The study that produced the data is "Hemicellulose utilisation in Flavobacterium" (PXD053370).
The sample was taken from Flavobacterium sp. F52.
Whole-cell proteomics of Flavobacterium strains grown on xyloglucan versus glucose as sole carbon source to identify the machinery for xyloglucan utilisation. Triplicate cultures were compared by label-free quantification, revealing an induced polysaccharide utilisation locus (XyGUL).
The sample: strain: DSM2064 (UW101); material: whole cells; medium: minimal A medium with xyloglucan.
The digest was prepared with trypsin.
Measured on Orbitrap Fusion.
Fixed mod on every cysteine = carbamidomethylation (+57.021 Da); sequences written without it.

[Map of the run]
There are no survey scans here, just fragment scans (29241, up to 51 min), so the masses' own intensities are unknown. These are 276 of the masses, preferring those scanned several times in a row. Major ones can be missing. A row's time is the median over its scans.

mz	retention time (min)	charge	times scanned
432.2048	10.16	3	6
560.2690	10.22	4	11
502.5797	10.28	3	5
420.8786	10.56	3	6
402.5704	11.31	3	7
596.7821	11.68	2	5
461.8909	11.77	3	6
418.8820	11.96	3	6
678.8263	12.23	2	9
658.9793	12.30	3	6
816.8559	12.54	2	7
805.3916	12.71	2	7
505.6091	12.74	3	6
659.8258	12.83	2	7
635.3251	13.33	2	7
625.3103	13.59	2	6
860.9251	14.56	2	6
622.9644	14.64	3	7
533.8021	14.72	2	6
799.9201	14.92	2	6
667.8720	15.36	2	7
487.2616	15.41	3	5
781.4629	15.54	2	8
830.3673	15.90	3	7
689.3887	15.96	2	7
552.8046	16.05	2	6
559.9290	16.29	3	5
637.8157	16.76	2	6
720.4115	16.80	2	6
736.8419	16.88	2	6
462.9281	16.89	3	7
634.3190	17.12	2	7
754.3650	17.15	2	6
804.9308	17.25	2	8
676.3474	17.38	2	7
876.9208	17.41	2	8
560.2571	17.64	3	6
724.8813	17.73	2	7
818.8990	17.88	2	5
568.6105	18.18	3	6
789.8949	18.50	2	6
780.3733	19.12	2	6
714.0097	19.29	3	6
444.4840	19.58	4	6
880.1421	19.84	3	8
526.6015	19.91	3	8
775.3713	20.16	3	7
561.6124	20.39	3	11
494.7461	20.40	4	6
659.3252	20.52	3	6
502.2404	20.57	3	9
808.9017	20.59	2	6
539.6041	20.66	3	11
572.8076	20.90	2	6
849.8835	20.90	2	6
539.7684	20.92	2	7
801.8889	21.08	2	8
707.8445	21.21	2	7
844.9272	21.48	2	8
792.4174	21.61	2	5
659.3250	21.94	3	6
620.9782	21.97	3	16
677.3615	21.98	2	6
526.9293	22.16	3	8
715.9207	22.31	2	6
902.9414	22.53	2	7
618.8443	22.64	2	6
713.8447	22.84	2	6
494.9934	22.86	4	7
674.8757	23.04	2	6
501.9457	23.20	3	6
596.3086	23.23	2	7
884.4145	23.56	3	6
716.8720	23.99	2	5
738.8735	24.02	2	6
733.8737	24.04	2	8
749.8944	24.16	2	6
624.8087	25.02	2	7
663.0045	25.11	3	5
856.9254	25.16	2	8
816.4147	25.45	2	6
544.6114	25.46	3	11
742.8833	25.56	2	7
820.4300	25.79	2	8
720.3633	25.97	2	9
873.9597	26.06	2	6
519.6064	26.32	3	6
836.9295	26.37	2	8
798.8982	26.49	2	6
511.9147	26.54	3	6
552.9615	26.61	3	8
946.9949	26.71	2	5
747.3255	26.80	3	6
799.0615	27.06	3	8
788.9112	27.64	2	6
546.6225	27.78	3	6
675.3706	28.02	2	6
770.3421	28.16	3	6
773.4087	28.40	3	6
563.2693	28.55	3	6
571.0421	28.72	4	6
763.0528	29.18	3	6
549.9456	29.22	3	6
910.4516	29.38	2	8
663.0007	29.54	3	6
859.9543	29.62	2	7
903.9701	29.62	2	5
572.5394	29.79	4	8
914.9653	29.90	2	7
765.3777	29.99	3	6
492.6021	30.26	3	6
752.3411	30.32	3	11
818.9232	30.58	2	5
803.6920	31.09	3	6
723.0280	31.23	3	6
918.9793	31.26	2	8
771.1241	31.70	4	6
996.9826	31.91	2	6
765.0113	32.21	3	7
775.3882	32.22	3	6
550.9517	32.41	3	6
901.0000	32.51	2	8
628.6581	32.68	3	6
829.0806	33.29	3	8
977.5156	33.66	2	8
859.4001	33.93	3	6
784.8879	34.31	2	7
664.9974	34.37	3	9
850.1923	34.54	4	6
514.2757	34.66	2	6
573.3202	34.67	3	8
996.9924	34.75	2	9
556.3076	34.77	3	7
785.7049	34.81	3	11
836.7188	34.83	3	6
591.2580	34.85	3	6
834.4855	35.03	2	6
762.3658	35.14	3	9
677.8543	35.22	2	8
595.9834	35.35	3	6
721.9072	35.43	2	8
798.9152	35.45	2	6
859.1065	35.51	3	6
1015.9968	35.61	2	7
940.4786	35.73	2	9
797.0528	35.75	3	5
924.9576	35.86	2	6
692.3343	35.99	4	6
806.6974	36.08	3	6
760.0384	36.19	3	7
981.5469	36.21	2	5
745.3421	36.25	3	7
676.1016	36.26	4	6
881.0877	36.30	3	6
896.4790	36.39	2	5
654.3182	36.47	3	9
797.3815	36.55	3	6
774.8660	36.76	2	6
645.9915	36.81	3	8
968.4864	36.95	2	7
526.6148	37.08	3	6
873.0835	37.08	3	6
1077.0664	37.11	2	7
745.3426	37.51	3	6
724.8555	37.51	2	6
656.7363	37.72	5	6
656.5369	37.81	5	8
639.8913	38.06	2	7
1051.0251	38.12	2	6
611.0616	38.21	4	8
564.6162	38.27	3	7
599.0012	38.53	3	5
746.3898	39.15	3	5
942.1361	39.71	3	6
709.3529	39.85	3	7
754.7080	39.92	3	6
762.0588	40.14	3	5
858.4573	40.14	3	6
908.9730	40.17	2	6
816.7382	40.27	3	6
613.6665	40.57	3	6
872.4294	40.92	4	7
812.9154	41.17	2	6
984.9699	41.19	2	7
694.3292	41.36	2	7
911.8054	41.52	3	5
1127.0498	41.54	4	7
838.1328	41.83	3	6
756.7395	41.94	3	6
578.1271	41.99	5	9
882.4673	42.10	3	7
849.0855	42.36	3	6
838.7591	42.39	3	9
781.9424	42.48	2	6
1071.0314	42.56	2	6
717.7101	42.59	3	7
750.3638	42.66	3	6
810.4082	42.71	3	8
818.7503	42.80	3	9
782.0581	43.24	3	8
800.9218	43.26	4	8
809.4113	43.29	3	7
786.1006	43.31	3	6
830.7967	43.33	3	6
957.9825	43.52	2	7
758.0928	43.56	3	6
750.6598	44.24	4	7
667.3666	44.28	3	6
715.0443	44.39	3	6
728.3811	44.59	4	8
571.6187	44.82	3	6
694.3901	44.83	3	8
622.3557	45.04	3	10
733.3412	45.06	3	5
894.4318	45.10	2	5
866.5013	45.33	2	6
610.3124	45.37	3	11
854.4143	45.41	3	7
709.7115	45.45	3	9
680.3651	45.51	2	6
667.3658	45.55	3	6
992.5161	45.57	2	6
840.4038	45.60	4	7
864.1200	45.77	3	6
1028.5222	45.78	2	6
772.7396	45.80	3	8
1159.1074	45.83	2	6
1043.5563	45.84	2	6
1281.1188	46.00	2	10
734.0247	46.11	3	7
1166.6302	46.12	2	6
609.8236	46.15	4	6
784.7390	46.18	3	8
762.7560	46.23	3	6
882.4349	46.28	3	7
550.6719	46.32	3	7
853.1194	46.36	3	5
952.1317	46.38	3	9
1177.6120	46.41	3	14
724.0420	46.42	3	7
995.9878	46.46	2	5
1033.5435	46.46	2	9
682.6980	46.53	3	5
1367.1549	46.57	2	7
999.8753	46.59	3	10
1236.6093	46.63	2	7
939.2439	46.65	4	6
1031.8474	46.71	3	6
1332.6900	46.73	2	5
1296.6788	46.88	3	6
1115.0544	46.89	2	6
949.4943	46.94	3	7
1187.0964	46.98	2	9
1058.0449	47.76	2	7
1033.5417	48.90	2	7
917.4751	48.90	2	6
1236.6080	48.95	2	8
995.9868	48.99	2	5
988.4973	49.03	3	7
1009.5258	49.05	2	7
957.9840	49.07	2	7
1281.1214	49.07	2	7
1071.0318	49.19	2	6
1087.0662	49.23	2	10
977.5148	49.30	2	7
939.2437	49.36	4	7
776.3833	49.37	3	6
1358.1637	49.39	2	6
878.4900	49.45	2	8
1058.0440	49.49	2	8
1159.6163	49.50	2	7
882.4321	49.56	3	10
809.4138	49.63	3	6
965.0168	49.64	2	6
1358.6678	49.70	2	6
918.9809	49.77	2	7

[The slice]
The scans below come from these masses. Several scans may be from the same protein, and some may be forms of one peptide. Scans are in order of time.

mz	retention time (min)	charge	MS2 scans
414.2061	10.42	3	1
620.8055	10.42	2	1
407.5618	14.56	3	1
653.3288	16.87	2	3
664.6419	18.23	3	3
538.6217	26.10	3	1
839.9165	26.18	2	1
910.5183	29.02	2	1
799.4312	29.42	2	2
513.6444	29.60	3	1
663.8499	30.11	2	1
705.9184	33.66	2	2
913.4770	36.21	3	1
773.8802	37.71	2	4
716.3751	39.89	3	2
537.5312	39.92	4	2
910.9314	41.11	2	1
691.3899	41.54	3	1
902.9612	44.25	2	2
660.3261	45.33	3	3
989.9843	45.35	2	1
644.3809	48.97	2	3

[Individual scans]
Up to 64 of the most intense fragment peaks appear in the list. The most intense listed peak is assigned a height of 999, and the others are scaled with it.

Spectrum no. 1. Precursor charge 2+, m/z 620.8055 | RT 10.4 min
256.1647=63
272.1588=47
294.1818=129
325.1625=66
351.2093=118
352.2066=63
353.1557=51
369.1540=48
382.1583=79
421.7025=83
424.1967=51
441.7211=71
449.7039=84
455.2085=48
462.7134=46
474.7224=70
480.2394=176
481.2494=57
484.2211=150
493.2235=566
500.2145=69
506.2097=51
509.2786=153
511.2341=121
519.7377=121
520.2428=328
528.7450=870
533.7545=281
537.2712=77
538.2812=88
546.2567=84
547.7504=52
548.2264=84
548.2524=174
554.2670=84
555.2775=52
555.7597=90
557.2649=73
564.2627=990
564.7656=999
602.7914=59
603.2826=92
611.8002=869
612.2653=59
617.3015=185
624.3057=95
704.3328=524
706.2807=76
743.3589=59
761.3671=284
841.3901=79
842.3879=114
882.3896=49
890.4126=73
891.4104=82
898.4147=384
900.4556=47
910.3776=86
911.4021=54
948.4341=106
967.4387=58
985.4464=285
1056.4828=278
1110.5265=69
Annotation: 294.18 y_2 +FK, 480.24 y_4 +EG, 617.30 y_5 +H, 704.33 y_6 +S, 841.39 y_7 +H, 898.41 y_8 +G, 449.70 y_8++, 985.45 y_9 +S, 493.22 y_9++, 1056.48 y_10 +A, 528.75 y_10++, 564.26 y_11++ +A, 256.16 b_3 +LAA, 537.27 b_6 +SGH, 624.31 b_7 +S, 761.37 b_8 +H, 890.41 b_9 +E, 547.75 b_11++ +GF, 967.44 y_9-H2O, 484.22 y_9-H2O++, 519.74 y_10-H2O++, 743.36 b_8-H2O, 509.28 a_6, 611.80 parent-H2O++, 353.16 internal ASGH, 564.77 y_11++ isotope, 891.41 b_9 isotope
Match: LAASGHSHEGFK (99%)

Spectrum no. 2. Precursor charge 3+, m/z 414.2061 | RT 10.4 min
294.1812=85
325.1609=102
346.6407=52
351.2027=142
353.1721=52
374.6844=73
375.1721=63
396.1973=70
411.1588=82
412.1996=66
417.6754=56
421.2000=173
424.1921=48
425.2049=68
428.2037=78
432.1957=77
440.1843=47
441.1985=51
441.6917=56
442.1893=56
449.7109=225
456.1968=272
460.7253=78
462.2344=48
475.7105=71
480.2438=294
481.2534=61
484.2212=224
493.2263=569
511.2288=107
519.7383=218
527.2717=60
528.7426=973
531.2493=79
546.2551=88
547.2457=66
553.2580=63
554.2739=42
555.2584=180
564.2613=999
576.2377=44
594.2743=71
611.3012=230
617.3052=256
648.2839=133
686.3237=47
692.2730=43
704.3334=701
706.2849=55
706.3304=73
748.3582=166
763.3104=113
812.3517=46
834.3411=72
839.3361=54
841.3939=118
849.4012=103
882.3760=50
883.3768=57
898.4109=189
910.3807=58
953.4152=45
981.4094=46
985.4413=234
The same neutral mass as scan 1, at another charge and at about the same time. Recurring here: scan 1's y_6, y_7, y_8, y_8++, y_9, y_9++, y_10++ and y_11++.
Annotation: 294.18 y_2 +FK, 351.20 y_3 +G, 480.24 y_4 +E, 617.31 y_5 +H, 704.33 y_6 +S, 841.39 y_7 +H, 421.20 y_7++, 898.41 y_8 +G, 449.71 y_8++, 985.44 y_9 +S, 493.23 y_9++, 528.74 y_10++ +A, 564.26 y_11++ +A, 462.23 y_4-H2O, 686.32 y_6-H2O, 412.20 y_7-H2O++, 441.20 y_8-NH3++, 484.22 y_9-H2O++, 519.74 y_10-H2O++, 555.26 y_11-H2O++, 411.16 internal SHEG
Match: LAASGHSHEGFK (99%)

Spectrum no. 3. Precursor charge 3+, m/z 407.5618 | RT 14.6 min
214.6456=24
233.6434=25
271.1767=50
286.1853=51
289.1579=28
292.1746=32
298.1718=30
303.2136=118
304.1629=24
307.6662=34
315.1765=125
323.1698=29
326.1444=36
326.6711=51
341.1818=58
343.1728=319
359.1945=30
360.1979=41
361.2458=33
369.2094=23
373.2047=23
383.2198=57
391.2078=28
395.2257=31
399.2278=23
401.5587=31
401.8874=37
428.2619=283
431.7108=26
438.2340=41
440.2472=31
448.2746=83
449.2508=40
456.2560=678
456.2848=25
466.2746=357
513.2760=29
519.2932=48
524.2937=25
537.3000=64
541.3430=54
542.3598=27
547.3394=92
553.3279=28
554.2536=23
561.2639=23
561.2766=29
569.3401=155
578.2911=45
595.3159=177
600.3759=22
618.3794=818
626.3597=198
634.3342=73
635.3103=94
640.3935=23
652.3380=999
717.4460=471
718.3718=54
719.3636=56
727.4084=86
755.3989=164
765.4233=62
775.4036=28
Annotation: 303.21 y_2 +KR, 466.27 y_3 +Y, 233.64 y_3++, 595.32 y_4 +E, 652.34 y_5 +G, 326.67 y_5++, 765.42 y_6 +L, 383.22 y_6++, 343.17 b_3 +GRE, 456.26 b_4 +L, 569.34 b_5 +L, 626.36 b_6 +G, 755.40 b_7 +E, 286.19 y_2-NH3, 449.25 y_3-NH3, 578.29 y_4-NH3, 289.16 y_4-H2O++, 634.33 y_5-H2O, 635.31 y_5-NH3, 326.14 b_3-NH3, 315.18 a_3, 428.26 a_4, 541.34 a_5, 727.41 a_7, 401.56 parent-H2O+++, 401.89 parent-NH3+++
Match: GRELLGEYKR (99%)

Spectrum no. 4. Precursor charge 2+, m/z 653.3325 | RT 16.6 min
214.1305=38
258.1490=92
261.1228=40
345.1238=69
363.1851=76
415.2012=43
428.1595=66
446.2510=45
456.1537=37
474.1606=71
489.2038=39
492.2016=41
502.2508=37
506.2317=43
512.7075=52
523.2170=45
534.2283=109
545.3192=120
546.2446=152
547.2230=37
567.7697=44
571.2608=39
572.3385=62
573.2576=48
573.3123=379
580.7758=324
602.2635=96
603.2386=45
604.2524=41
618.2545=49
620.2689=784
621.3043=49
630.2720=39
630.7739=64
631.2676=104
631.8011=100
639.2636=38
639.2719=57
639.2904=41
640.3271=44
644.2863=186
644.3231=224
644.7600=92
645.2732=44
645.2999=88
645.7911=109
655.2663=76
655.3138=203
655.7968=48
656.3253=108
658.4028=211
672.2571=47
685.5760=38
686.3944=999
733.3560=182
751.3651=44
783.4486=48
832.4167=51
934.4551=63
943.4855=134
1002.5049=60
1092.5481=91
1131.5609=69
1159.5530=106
Annotation: 363.19 y_3 +SEK, 523.22 y_4 +C, 620.27 y_5 +P, 733.36 y_6 +I, 832.42 y_7 +V, 1092.55 y_9 +PY, 214.13 b_2 +GR, 573.31 b_5 +PYV, 686.39 b_6 +I, 783.45 b_7 +P, 943.49 b_8 +C, 1159.55 b_10 +SE, 258.15 y_2-H2O, 602.26 y_5-H2O, 603.24 y_5-NH3, 545.32 a_5, 658.40 a_6, 1131.56 a_10, 644.32 parent-H2O++, 261.12 internal PY, 345.12 internal PCS, 474.16 internal PCSE
Match: GRPYVIPCSEK (99%)

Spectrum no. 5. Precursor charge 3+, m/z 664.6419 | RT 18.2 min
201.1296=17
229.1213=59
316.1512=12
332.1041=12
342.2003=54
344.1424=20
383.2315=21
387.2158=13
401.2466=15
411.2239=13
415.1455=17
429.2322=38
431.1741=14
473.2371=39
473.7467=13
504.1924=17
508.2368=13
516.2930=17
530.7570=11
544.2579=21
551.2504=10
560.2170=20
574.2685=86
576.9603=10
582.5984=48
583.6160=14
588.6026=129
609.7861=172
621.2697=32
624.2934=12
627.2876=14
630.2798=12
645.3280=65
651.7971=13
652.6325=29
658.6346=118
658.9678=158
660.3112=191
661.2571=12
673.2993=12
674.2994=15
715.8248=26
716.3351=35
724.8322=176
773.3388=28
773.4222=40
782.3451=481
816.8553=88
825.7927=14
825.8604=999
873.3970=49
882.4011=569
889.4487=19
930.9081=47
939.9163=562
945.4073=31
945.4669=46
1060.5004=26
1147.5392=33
Annotation: 516.29 y_4, 645.33 y_5 +E, 773.42 y_6 +K, 387.22 y_6++, 945.47 y_8 +GD, 473.24 y_8++, 1060.50 y_9 +D, 530.76 y_9++, 1147.54 y_10 +S, 574.27 y_10++, 609.79 y_11++ +A, 660.31 y_12++ +T, 724.83 y_13++ +E, 782.35 y_14++ +D, 825.86 y_15++ +S, 882.40 y_16++ +L, 588.60 y_16+++, 939.92 y_17++ +D, 229.12 b_2 +LD, 342.20 b_3 +L, 429.23 b_4 +S, 544.26 b_5 +D, 673.30 b_6 +E, 674.30 b_13++, 651.80 y_12-NH3++, 715.82 y_13-H2O++, 773.34 y_14-H2O++, 816.86 y_15-H2O++, 873.40 y_16-H2O++, 930.91 y_17-H2O++, 411.22 b_4-H2O, 658.63 parent-H2O+++, 658.97 parent-NH3+++, 316.15 internal DLS, 431.17 internal DLSD
Match: LDLSDETASDGDKEQNVR (99%)

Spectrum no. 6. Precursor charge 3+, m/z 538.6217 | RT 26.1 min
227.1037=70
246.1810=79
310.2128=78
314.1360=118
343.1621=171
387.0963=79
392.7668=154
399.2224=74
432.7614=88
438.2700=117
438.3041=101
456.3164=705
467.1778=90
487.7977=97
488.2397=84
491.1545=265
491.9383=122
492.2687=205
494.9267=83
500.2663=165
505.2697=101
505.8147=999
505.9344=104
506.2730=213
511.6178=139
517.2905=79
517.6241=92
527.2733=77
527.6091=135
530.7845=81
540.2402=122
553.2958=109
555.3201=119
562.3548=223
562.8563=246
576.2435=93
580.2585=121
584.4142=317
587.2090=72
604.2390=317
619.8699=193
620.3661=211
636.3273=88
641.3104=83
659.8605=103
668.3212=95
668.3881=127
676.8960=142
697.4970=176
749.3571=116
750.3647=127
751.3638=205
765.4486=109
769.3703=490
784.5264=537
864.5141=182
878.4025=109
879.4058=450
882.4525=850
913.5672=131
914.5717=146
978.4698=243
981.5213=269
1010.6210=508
Annotation: 246.18 y_2 +VK, 456.32 y_4 +PI, 584.41 y_5 +K, 697.50 y_6 +I, 784.53 y_7 +S, 392.77 y_7++, 913.57 y_8 +E, 1010.62 y_9 +P, 505.81 y_9++, 562.35 y_10++ +L, 619.87 y_11++ +D, 676.90 y_12++ +N, 491.15 b_4, 604.24 b_5 +L, 438.30 y_4-H2O, 540.24 b_5-CH4SO, 587.21 b_5-NH3, 576.24 a_5, 517.29 parent-CH4SO+++, 310.21 internal PIV, 314.14 internal PES, 343.16 internal NDL, 517.62 parent-CH4SO+++ isotope, 562.86 y_10++ isotope, 620.37 y_11++ isotope, 914.57 y_8 isotope
Match: NM[Oxidation]NDLPESIKPIVK (70%); alternatively NM[Oxidation]NDLPESLKPIVK (25%)

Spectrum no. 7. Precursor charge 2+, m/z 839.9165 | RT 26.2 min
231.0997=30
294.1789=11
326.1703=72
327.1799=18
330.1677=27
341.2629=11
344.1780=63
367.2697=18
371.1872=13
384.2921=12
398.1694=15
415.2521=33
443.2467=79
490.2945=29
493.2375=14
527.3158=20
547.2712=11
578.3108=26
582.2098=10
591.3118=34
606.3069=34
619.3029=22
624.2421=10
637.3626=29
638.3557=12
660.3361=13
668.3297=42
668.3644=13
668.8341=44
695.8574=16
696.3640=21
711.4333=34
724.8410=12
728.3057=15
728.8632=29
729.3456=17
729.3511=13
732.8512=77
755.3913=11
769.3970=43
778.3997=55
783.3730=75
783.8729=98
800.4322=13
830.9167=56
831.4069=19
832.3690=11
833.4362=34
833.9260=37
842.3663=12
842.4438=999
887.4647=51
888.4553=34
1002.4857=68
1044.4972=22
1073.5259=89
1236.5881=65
Annotation: 490.29 y_4, 637.36 y_5 +F, 800.43 y_6 +Y, 887.46 y_7 +S, 1002.49 y_8 +D, 1073.53 y_9 +A, 1236.59 y_10 +Y, 668.33 y_11++ +V, 732.85 y_12++ +E, 783.37 y_13++ +T, 344.18 b_3 +ITE, 443.25 b_4 +V, 606.31 b_5 +Y, 493.24 y_8-NH3++, 326.17 b_3-H2O, 415.25 a_4, 830.92 parent-H2O++, 831.41 parent-NH3++, 398.17 internal SYF, 668.83 y_11++ isotope, 783.87 y_13++ isotope
Match: ITEVYADSYFNTKK (99%)

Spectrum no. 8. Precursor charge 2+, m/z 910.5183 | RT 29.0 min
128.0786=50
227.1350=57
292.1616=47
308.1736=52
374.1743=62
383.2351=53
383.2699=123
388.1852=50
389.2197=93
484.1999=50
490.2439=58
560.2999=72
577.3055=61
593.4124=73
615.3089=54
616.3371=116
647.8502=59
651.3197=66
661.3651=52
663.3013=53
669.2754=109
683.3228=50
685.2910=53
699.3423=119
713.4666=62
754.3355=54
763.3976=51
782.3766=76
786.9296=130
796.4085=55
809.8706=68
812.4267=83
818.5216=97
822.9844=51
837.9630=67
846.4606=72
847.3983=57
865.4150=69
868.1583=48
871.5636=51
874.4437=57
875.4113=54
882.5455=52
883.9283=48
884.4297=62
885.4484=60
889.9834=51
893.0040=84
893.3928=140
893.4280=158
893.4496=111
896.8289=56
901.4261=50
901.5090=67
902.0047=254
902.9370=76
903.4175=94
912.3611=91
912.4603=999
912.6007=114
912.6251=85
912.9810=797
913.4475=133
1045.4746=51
Annotation: 389.22 y_3 +QNK, 616.34 y_5 +LN, 383.27 b_3 +ILR, 593.41 b_5 +PI, 818.52 b_7 +PQ, 901.51 parent-H2O++, 902.00 parent-NH3++
Match: ILRPIPQSALDLNQNK (90%)

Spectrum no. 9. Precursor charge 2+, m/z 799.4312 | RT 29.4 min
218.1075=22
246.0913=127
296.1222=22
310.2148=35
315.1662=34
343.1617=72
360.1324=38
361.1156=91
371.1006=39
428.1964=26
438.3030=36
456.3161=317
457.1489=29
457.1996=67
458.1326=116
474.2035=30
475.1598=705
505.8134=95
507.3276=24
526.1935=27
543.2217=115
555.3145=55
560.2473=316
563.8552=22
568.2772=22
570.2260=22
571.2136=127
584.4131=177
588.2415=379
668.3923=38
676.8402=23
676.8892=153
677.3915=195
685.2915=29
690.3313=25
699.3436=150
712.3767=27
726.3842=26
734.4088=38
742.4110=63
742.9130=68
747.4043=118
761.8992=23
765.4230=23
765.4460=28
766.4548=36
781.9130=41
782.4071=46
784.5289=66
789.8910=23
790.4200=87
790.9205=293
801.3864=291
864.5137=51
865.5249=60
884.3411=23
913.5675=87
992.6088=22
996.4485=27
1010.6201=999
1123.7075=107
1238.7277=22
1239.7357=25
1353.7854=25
Annotation: 456.32 y_4, 584.41 y_5 +K, 784.53 y_7 +SI, 913.57 y_8 +E, 1010.62 y_9 +P, 505.81 y_9++, 1123.71 y_10 +L, 1238.73 y_11 +D, 676.89 y_12++ +N, 742.41 y_13++ +M, 246.09 b_2 +NM, 360.13 b_3 +N, 475.16 b_4 +D, 588.24 b_5 +L, 685.29 b_6 +P, 676.84 b_12++, 726.38 b_13++ +V, 438.30 y_4-H2O, 992.61 y_9-H2O, 457.15 b_4-H2O, 458.13 b_4-NH3, 570.23 b_5-H2O, 571.21 b_5-NH3, 884.34 b_8-NH3, 996.45 b_9-H2O, 560.25 a_5, 790.42 parent-H2O++, 790.92 parent-NH3++, 343.16 internal NDL, 361.12 internal MND, 474.20 internal MNDL, 555.31 internal PESIK, 677.39 y_12++ isotope, 742.91 y_13++ isotope, 1239.74 y_11 isotope
Match: NMNDLPESIKPIVK (70%); alternatively NMNDLPESLKPIVK (25%)

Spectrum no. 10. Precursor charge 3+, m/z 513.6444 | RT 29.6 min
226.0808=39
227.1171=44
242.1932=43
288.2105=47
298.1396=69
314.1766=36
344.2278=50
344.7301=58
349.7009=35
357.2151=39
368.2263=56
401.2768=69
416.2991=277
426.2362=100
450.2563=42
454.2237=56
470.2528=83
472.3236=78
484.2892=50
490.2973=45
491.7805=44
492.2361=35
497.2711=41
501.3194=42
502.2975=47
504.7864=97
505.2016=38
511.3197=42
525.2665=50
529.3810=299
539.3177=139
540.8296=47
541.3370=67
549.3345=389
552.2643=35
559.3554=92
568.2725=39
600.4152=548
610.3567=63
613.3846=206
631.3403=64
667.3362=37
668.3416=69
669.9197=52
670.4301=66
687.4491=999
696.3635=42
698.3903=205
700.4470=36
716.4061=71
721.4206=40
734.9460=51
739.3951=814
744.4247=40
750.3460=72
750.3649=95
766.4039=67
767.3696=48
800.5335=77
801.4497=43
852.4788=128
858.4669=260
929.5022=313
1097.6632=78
Annotation: 416.30 y_3 +LRK, 529.38 y_4 +I, 600.42 y_5 +A, 687.45 y_6 +S, 344.23 y_6++, 800.53 y_7 +I, 1097.66 y_10 +PAE, 549.33 y_10++, 613.38 y_11++ +K, 669.92 y_12++ +I, 539.32 b_5, 610.36 b_6 +A, 739.40 b_7 +E, 852.48 b_8 +I, 470.25 b_9++ +S, 670.43 y_6-NH3, 540.83 y_10-NH3++, 497.27 b_10-NH3++, 511.32 a_5, 298.14 internal PAE, 426.24 internal KPAE
Match: AEIKPAEISAILRK (99%)

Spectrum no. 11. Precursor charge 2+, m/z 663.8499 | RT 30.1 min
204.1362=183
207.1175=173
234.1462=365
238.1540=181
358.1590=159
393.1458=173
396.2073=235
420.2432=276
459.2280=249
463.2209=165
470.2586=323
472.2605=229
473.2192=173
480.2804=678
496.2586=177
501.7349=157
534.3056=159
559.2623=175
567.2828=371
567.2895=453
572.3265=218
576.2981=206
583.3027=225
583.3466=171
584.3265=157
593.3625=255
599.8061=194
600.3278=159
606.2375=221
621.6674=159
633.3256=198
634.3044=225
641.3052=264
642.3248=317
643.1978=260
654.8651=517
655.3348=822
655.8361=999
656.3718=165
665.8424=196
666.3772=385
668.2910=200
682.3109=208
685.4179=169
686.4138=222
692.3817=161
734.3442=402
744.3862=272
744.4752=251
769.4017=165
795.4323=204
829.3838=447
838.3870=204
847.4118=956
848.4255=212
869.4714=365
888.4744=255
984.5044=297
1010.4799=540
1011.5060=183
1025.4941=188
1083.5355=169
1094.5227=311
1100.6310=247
Annotation: 204.14 y_2 +GK, 480.28 y_4 +YI, 593.36 y_5 +I, 869.47 y_7 +EF, 984.50 y_8 +D, 599.81 y_10++ +DV, 734.34 b_6, 847.41 b_7 +I, 1010.48 b_8 +Y, 655.33 parent-NH3++, 655.84 parent-NH3++ isotope
Match: KDVDEFIYIGK (99%)

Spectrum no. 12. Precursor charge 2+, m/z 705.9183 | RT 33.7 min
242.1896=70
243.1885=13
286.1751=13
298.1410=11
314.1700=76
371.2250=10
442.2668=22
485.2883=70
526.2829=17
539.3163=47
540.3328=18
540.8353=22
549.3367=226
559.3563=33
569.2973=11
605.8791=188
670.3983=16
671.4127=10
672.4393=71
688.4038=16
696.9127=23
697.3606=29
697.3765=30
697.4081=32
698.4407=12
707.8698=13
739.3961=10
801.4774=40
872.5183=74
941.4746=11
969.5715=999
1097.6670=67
Compared with scan 10, this peptide measures about 128.09 Da lighter. Shared peaks include that scan's b_5 and b_7. Moved by the same mass, divided by the ion's charge: that scan's y_6 to 559.36 (y_5 here), y_7 to 672.44 (y_6 here), y_10 to 969.57 (y_9 here), y_10++ to 485.29 (y_9++ here), y_11++ to 549.34 (y_10++ here).
Annotation: 559.36 y_5, 672.44 y_6 +I, 801.48 y_7 +E, 872.52 y_8 +A, 969.57 y_9 +P, 485.29 y_9++, 1097.67 y_10 +K, 549.34 y_10++, 605.88 y_11++ +I, 670.40 y_12++ +E, 314.17 b_3 +AEI, 442.27 b_4 +K, 539.32 b_5 +P, 739.40 b_7 +AE, 540.33 y_10-H2O++, 286.18 a_3, 696.91 parent-H2O++, 697.41 parent-NH3++, 298.14 internal PAE, 540.84 y_10-H2O++ isotope
Match: AEIKPAEISAILR (99%)

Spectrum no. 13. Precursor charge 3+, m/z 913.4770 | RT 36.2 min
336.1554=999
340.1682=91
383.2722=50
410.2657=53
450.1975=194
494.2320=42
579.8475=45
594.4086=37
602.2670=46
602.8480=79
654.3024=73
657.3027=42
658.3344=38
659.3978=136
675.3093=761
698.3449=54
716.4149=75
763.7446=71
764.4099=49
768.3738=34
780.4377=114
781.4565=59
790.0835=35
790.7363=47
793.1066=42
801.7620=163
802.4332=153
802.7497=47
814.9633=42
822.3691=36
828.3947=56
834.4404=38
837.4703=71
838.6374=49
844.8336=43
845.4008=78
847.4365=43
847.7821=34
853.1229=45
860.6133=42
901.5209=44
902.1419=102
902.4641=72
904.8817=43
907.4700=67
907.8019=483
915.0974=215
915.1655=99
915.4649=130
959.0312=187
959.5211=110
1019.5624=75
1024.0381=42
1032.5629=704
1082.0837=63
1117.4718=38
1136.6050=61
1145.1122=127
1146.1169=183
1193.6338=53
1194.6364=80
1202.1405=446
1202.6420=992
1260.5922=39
Annotation: 336.16 y_3 +PGY, 450.20 y_4 +N, 675.31 y_6 +PQ, 822.37 y_7 +F, 654.30 y_11++, 383.27 b_3 +ILR, 602.85 b_11++, 659.40 b_12++ +L, 716.41 b_13++ +N, 780.44 b_14++ +Q, 837.47 b_15++ +N, 901.52 b_16++ +K, 959.03 b_17++ +D, 1032.56 b_18++ +F, 1145.11 b_20++ +PQ, 1202.14 b_21++ +N, 1024.04 b_18-NH3++, 1136.61 b_20-NH3++, 1193.63 b_21-NH3++, 907.47 parent-H2O+++, 907.80 parent-NH3+++, 494.23 internal PQNPG, 1202.64 b_21++ isotope
Match: ILRPIPQSALDLNQNKDFPQNPGY (90%)

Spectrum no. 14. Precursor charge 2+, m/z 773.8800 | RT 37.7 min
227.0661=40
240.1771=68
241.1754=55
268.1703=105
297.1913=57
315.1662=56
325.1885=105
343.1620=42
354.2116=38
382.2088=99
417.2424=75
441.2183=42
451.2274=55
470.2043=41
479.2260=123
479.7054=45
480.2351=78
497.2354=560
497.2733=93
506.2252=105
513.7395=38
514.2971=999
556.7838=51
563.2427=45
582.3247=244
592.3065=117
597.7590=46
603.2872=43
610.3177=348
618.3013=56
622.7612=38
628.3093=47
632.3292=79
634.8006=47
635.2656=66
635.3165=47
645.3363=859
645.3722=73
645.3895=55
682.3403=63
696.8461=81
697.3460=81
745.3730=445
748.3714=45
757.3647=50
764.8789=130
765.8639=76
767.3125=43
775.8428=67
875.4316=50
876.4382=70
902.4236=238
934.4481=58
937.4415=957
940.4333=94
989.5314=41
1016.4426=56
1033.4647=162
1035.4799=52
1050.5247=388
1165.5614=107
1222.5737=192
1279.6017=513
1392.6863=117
Annotation: 417.24 y_3 +LER, 514.30 y_4 +P, 645.34 y_5 +M, 937.44 y_7 +YE, 1050.52 y_8 +L, 1165.56 y_9 +D, 1222.57 y_10 +G, 1279.60 y_11 +G, 1392.69 y_12 +I, 696.85 y_12++, 745.37 y_13++ +P, 268.17 b_3 +GPI, 325.19 b_4 +G, 382.21 b_5 +G, 497.24 b_6 +D, 610.32 b_7 +L, 902.42 b_9 +YE, 1033.46 b_10 +M, 497.27 y_4-NH3, 628.31 y_5-NH3, 757.36 y_6-NH3, 603.29 y_10-NH3++, 479.23 b_6-H2O, 592.31 b_7-H2O, 297.19 a_4, 354.21 a_5, 582.32 a_7, 764.88 parent-H2O++, 343.16 internal IGGD, 697.35 y_12++ isotope
Match: GPIGGDLYEMPLER (99%)

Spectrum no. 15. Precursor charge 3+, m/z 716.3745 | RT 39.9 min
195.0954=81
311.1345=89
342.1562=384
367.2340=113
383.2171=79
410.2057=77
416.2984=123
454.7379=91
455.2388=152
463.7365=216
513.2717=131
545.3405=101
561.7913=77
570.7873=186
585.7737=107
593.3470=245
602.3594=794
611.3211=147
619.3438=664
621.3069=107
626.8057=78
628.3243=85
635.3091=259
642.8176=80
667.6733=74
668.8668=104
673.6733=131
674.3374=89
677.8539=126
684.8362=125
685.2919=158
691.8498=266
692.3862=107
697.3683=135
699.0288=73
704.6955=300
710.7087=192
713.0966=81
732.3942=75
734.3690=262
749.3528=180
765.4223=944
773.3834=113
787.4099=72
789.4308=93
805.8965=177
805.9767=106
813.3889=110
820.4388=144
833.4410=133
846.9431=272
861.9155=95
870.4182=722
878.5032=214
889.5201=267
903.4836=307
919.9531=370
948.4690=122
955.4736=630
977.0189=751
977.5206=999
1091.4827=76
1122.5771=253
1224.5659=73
Annotation: 416.30 y_3 +IRK, 545.34 y_4 +E, 602.36 y_5 +G, 765.42 y_6 +Y, 383.22 y_6++, 878.50 y_7 +L, 1122.58 y_9 +DE, 561.79 y_9++, 611.32 y_10++ +V, 789.43 y_13++ +DKL, 846.94 y_14++ +D, 903.48 y_15++ +L, 977.02 y_16++ +F, 697.37 y_17+++ +H, 342.16 b_3 +GHF, 455.24 b_4 +L, 685.29 b_6 +DD, 813.39 b_7 +K, 463.74 b_8++ +L, 513.27 b_9++ +V, 570.79 b_10++ +D, 635.31 b_11++ +E, 691.85 b_12++ +L, 773.38 b_13++ +Y, 454.74 b_8-H2O++, 977.52 y_16++ isotope
Match: GHFLDDKLVDELYGEIRK (99%)

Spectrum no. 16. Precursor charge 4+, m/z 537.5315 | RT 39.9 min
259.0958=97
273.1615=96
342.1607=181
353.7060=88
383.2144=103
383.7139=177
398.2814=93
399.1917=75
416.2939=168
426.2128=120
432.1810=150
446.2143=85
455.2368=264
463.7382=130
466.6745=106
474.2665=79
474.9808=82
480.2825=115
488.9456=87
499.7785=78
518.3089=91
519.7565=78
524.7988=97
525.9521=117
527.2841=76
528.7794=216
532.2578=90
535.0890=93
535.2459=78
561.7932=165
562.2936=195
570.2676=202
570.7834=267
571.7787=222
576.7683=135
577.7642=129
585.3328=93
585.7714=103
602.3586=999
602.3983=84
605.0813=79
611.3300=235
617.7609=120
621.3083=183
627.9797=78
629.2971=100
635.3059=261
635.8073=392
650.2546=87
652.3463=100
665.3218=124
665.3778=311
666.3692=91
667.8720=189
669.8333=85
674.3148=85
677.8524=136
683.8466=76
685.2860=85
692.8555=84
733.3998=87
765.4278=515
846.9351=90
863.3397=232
The same neutral mass as scan 15, in a different charge state and at about the same time. The peaks in common include scan 15's b_11++, y_3, y_5, y_6, y_6++, y_9++, y_10++ and y_14++.
Annotation: 416.29 y_3 +IRK, 602.36 y_5 +GE, 765.43 y_6 +Y, 383.21 y_6++, 561.79 y_9++ +DEL, 611.33 y_10++ +V, 667.87 y_11++ +L, 846.94 y_14++ +DDK, 342.16 b_3 +GHF, 455.24 b_4 +L, 570.27 b_5 +D, 685.29 b_6 +D, 463.74 b_8++ +KL, 570.78 b_10++ +VD, 635.31 b_11++ +E, 585.33 y_5-NH3, 562.29 y_9++ isotope, 635.81 b_11++ isotope
Match: GHFLDDKLVDELYGEIRK (99%)

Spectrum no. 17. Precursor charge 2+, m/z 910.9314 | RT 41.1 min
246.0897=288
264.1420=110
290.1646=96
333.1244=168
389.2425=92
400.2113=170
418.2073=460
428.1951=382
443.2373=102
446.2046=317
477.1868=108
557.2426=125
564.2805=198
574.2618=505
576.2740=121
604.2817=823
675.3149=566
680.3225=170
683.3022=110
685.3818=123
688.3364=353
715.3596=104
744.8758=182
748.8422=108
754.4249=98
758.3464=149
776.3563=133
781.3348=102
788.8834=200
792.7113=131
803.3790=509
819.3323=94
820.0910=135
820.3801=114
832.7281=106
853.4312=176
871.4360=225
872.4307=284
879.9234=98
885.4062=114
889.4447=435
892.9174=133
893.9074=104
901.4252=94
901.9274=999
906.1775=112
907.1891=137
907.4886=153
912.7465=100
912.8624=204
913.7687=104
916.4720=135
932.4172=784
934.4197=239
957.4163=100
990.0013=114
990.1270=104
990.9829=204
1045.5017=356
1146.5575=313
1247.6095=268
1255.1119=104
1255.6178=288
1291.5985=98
Annotation: 418.21 y_3 +ENR, 604.28 y_4 +W, 803.38 y_6 +QA, 932.42 y_7 +E, 1045.50 y_8 +I, 1247.61 y_10 +TT, 688.34 y_11++ +Q, 744.88 y_12++ +L, 246.09 b_2 +MN, 333.12 b_3 +S, 446.20 b_4 +L, 574.26 b_5 +Q, 675.31 b_6 +T, 776.36 b_7 +T, 889.44 b_8 +I, 1146.56 b_10 +EQ, 428.20 b_4-H2O, 557.24 b_5-NH3, 758.35 b_7-H2O, 871.44 b_8-H2O, 872.43 b_8-NH3, 901.93 parent-H2O++
Match: MNSLQTTIEQAWENR (99%)

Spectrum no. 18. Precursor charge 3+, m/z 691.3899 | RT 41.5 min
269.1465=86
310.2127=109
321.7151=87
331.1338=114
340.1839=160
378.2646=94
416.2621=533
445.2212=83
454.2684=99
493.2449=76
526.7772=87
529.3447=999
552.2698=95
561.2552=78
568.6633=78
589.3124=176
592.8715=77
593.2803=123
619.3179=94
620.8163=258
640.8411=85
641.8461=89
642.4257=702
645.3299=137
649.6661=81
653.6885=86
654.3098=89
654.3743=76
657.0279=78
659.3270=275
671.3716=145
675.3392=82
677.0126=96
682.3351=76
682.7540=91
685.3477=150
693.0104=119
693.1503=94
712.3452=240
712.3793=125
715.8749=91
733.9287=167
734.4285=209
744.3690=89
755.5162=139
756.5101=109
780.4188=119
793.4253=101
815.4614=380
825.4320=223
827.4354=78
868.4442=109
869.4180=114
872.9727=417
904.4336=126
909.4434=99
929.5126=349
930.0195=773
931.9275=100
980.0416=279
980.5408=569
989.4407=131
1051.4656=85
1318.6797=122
Annotation: 416.26 y_3 +IQR, 529.34 y_4 +I, 642.43 y_5 +L, 321.72 y_5++, 755.52 y_6 +I, 378.26 y_6++, 733.93 y_12++, 815.46 y_13++ +Y, 872.97 y_14++ +D, 929.51 y_15++ +I, 980.04 y_16++ +T, 659.33 b_11++, 715.87 b_12++ +I, 310.21 b_3-H2O, 685.35 b_6-H2O, 712.35 internal PKLDEE, 734.43 y_12++ isotope, 930.02 y_15++ isotope, 980.54 y_16++ isotope
Match: ITIDYPKLDEEILIIQR (99%)

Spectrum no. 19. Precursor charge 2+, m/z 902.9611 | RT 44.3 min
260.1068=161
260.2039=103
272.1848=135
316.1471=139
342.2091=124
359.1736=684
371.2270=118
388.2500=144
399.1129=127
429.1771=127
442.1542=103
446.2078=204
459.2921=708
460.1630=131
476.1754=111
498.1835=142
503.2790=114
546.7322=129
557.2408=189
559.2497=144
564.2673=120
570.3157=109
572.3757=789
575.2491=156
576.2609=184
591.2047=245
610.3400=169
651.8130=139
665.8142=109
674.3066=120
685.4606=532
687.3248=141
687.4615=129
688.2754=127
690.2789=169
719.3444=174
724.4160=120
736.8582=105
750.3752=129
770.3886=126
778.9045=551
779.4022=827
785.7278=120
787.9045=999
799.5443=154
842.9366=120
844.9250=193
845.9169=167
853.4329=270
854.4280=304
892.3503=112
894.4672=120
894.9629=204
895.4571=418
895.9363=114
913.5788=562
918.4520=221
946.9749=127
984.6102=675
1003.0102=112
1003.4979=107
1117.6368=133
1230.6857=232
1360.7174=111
Annotation: 388.25 y_3 +QLK, 459.29 y_4 +A, 572.38 y_5 +I, 685.46 y_6 +I, 913.58 y_8 +DL, 984.61 y_9 +A, 1230.69 y_11 +DM, 787.90 y_14++ +QSE, 853.43 y_15++ +M, 359.17 b_3 +VMQ, 446.21 b_4 +S, 575.25 b_5 +E, 690.28 b_6 +D, 892.35 b_8 +MA, 371.23 y_3-NH3, 778.90 y_14-H2O++, 779.40 y_14-NH3++, 844.93 y_15-NH3++, 429.18 b_4-NH3, 557.24 b_5-H2O, 894.47 parent-NH3++, 260.11 internal MQ, 894.96 parent-NH3++ isotope, 895.46 parent-NH3++ 2nd isotope
Match: VMQSEDMADLIIAQLK (99%)

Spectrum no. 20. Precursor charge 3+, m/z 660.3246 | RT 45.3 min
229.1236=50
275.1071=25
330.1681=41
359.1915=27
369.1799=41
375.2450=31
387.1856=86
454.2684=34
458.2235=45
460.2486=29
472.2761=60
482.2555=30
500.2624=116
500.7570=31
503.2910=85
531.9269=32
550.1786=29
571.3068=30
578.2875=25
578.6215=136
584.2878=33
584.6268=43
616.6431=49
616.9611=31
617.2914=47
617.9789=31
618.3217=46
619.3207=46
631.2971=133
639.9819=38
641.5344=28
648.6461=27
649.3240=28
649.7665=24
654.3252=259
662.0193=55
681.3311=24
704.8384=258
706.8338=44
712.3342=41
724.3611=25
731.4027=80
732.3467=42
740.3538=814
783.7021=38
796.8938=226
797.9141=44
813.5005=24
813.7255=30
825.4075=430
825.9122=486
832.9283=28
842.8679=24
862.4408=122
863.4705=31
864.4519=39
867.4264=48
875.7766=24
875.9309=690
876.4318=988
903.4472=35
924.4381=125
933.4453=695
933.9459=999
Annotation: 503.29 y_4, 618.32 y_5 +D, 731.40 y_6 +L, 862.44 y_7 +M, 631.30 y_10++ +FDH, 704.84 y_11++ +F, 740.35 y_12++ +A, 796.89 y_13++ +I, 825.41 y_14++ +G, 875.93 y_15++ +T, 584.29 y_15+++, 933.45 y_16++ +D, 330.17 b_3 +IDT, 387.19 b_4 +G, 500.26 b_5 +I, 571.31 b_6 +A, 681.33 b_12++, 867.43 y_15-NH3++, 924.44 y_16-H2O++, 369.18 b_4-H2O, 482.26 b_5-H2O, 359.19 a_4, 472.28 a_5, 654.33 parent-H2O+++, 584.63 y_15+++ isotope, 825.91 y_14++ isotope, 876.43 y_15++ isotope, 933.95 y_16++ isotope
Match: IDTGIAFFDHMLDQISR (99%)

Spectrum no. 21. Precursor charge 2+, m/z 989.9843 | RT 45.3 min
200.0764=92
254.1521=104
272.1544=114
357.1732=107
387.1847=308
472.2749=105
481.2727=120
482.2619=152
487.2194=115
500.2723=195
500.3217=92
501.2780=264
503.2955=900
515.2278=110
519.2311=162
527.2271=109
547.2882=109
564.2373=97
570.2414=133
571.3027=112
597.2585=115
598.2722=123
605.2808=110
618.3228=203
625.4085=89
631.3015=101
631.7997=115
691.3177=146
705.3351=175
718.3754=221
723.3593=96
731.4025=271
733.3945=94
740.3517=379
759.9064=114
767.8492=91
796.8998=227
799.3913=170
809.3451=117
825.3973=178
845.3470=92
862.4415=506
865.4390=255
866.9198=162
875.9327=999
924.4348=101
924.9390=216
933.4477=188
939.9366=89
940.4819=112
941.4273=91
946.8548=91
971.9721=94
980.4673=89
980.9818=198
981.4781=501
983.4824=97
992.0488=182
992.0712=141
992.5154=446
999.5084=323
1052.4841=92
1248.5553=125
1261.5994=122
The same neutral mass as scan 20, at another charge and at about the same time. Shared peaks include scan 20's y_6, y_7, y_10++, y_12++, y_13++, y_14++, y_15++ and y_16++.
Annotation: 503.30 y_4, 618.32 y_5 +D, 731.40 y_6 +L, 862.44 y_7 +M, 999.51 y_8 +H, 1261.60 y_10 +FD, 631.30 y_10++, 740.35 y_12++ +AF, 796.90 y_13++ +I, 825.40 y_14++ +G, 875.93 y_15++ +T, 933.45 y_16++ +D, 387.18 b_4, 500.27 b_5 +I, 571.30 b_6 +A, 718.38 b_7 +F, 865.44 b_8 +F, 980.47 b_9 +D, 1248.56 b_11 +HM, 866.92 y_15-H2O++, 924.43 y_16-H2O++, 924.94 y_16-NH3++, 482.26 b_5-H2O, 472.27 a_5, 980.98 parent-H2O++, 981.48 parent-NH3++, 357.17 internal LDQ, 631.80 y_10++ isotope
Match: IDTGIAFFDHMLDQISR (99%)

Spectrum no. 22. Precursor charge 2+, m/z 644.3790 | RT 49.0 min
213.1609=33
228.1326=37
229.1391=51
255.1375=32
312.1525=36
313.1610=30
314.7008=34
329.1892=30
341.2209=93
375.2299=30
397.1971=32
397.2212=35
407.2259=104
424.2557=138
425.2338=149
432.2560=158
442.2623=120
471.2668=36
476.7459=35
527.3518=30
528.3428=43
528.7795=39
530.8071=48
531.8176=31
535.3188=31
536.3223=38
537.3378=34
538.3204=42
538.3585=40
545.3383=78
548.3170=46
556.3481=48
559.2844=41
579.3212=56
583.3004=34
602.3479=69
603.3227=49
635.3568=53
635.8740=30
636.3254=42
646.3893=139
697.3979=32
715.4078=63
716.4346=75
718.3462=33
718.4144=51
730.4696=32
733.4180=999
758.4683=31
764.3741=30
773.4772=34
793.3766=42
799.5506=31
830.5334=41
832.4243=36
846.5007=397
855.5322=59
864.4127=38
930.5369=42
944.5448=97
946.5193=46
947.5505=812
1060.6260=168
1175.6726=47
Annotation: 375.23 y_3 +SIR, 432.26 y_4 +G, 545.34 y_5 +L, 646.39 y_6 +T, 733.42 y_7 +S, 846.50 y_8 +L, 947.55 y_9 +T, 1060.63 y_10 +I, 228.13 b_2 +LN, 341.22 b_3 +I, 442.26 b_4 +T, 715.41 y_7-H2O, 930.54 y_9-NH3, 579.32 y_11-NH3++, 424.26 b_4-H2O, 425.23 b_4-NH3, 537.34 b_5-H2O, 538.32 b_5-NH3, 635.87 parent-NH3++
Match: LNITLSTLGSIR (90%)

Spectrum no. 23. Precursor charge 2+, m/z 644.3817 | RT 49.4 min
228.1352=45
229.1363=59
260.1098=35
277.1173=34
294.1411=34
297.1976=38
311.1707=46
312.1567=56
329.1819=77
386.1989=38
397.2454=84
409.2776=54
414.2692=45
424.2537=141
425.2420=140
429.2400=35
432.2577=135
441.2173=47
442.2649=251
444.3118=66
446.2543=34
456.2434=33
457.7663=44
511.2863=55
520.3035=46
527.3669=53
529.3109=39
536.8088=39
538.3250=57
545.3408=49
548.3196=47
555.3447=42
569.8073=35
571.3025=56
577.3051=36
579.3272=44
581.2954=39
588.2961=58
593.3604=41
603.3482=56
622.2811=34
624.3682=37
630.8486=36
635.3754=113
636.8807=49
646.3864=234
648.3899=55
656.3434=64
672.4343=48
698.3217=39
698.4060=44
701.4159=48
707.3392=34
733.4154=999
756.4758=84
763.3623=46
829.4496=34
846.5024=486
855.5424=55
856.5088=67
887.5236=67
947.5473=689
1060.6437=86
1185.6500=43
The same precursor as scan 22 and at about the same time. Shared peaks include that scan's b_4, y_4, y_5, y_6, y_7, y_8, y_9 and y_10.
Annotation: 432.26 y_4, 545.34 y_5 +L, 646.39 y_6 +T, 733.42 y_7 +S, 846.50 y_8 +L, 947.55 y_9 +T, 1060.64 y_10 +I, 228.14 b_2 +LN, 442.26 b_4 +IT, 555.34 b_5 +L, 856.51 b_8 +STL, 579.33 y_11-NH3++, 424.25 b_4-H2O, 425.24 b_4-NH3, 538.33 b_5-NH3, 624.37 b_6-H2O, 414.27 a_4, 635.38 parent-H2O++, 311.17 internal NIT-H2O, 329.18 internal NIT
Match: LNITLSTLGSIR (99%)

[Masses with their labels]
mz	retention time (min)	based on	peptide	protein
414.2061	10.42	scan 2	LAASGHSHEGFK	-
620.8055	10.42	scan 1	LAASGHSHEGFK	-
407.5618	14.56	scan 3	GRELLGEYKR	Starch-binding associating with outer membrane (A0ABY0M2C0)
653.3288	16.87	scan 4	GRPYVIPCSEK	-
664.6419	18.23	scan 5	LDLSDETASDGDKEQNVR	-
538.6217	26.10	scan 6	NM[Oxidation]NDLPESIKPIVK (I or L uncertain)	a variant or close relative of atpA
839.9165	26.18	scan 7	ITEVYADSYFNTKK	-
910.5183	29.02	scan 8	ILRPIPQSALDLNQNK	Starch-binding associating with outer membrane (A0ABY0M2C0)
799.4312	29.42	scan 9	NMNDLPESIKPIVK (I or L uncertain)	a variant or close relative of atpA
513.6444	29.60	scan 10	AEIKPAEISAILRK	atpA
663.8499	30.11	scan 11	KDVDEFIYIGK	-
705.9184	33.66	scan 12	AEIKPAEISAILR	atpA
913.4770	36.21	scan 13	ILRPIPQSALDLNQNKDFPQNPGY	Starch-binding associating with outer membrane (A0ABY0M2C0)
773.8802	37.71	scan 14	GPIGGDLYEMPLER	atpA
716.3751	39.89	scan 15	GHFLDDKLVDELYGEIRK	-
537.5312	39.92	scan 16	GHFLDDKLVDELYGEIRK	-
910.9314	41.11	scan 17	MNSLQTTIEQAWENR	-
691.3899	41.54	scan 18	ITIDYPKLDEEILIIQR	-
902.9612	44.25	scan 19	VMQSEDMADLIIAQLK	3-ketoacyl-(Acyl-carrier-protein) reductase (A0A444W3Y8)
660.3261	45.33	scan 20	IDTGIAFFDHMLDQISR	hisB
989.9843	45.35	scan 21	IDTGIAFFDHMLDQISR	hisB
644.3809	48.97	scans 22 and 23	LNITLSTLGSIR	-

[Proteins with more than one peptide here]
- Scans 3, 8 and 13: 3 peptides of Starch-binding associating with outer membrane (SAMN02927916_4161, A0ABY0M2C0, Flavobacterium anhuiense). These scans cover residues 495-504 and 539-562 of its 562 residues.
- Scans 6, 9, 10, 12 and 14: 4 peptides of ATP synthase subunit alpha (atpA, A0A444W1Z4, Flavobacterium anhuiense) or of its close relatives.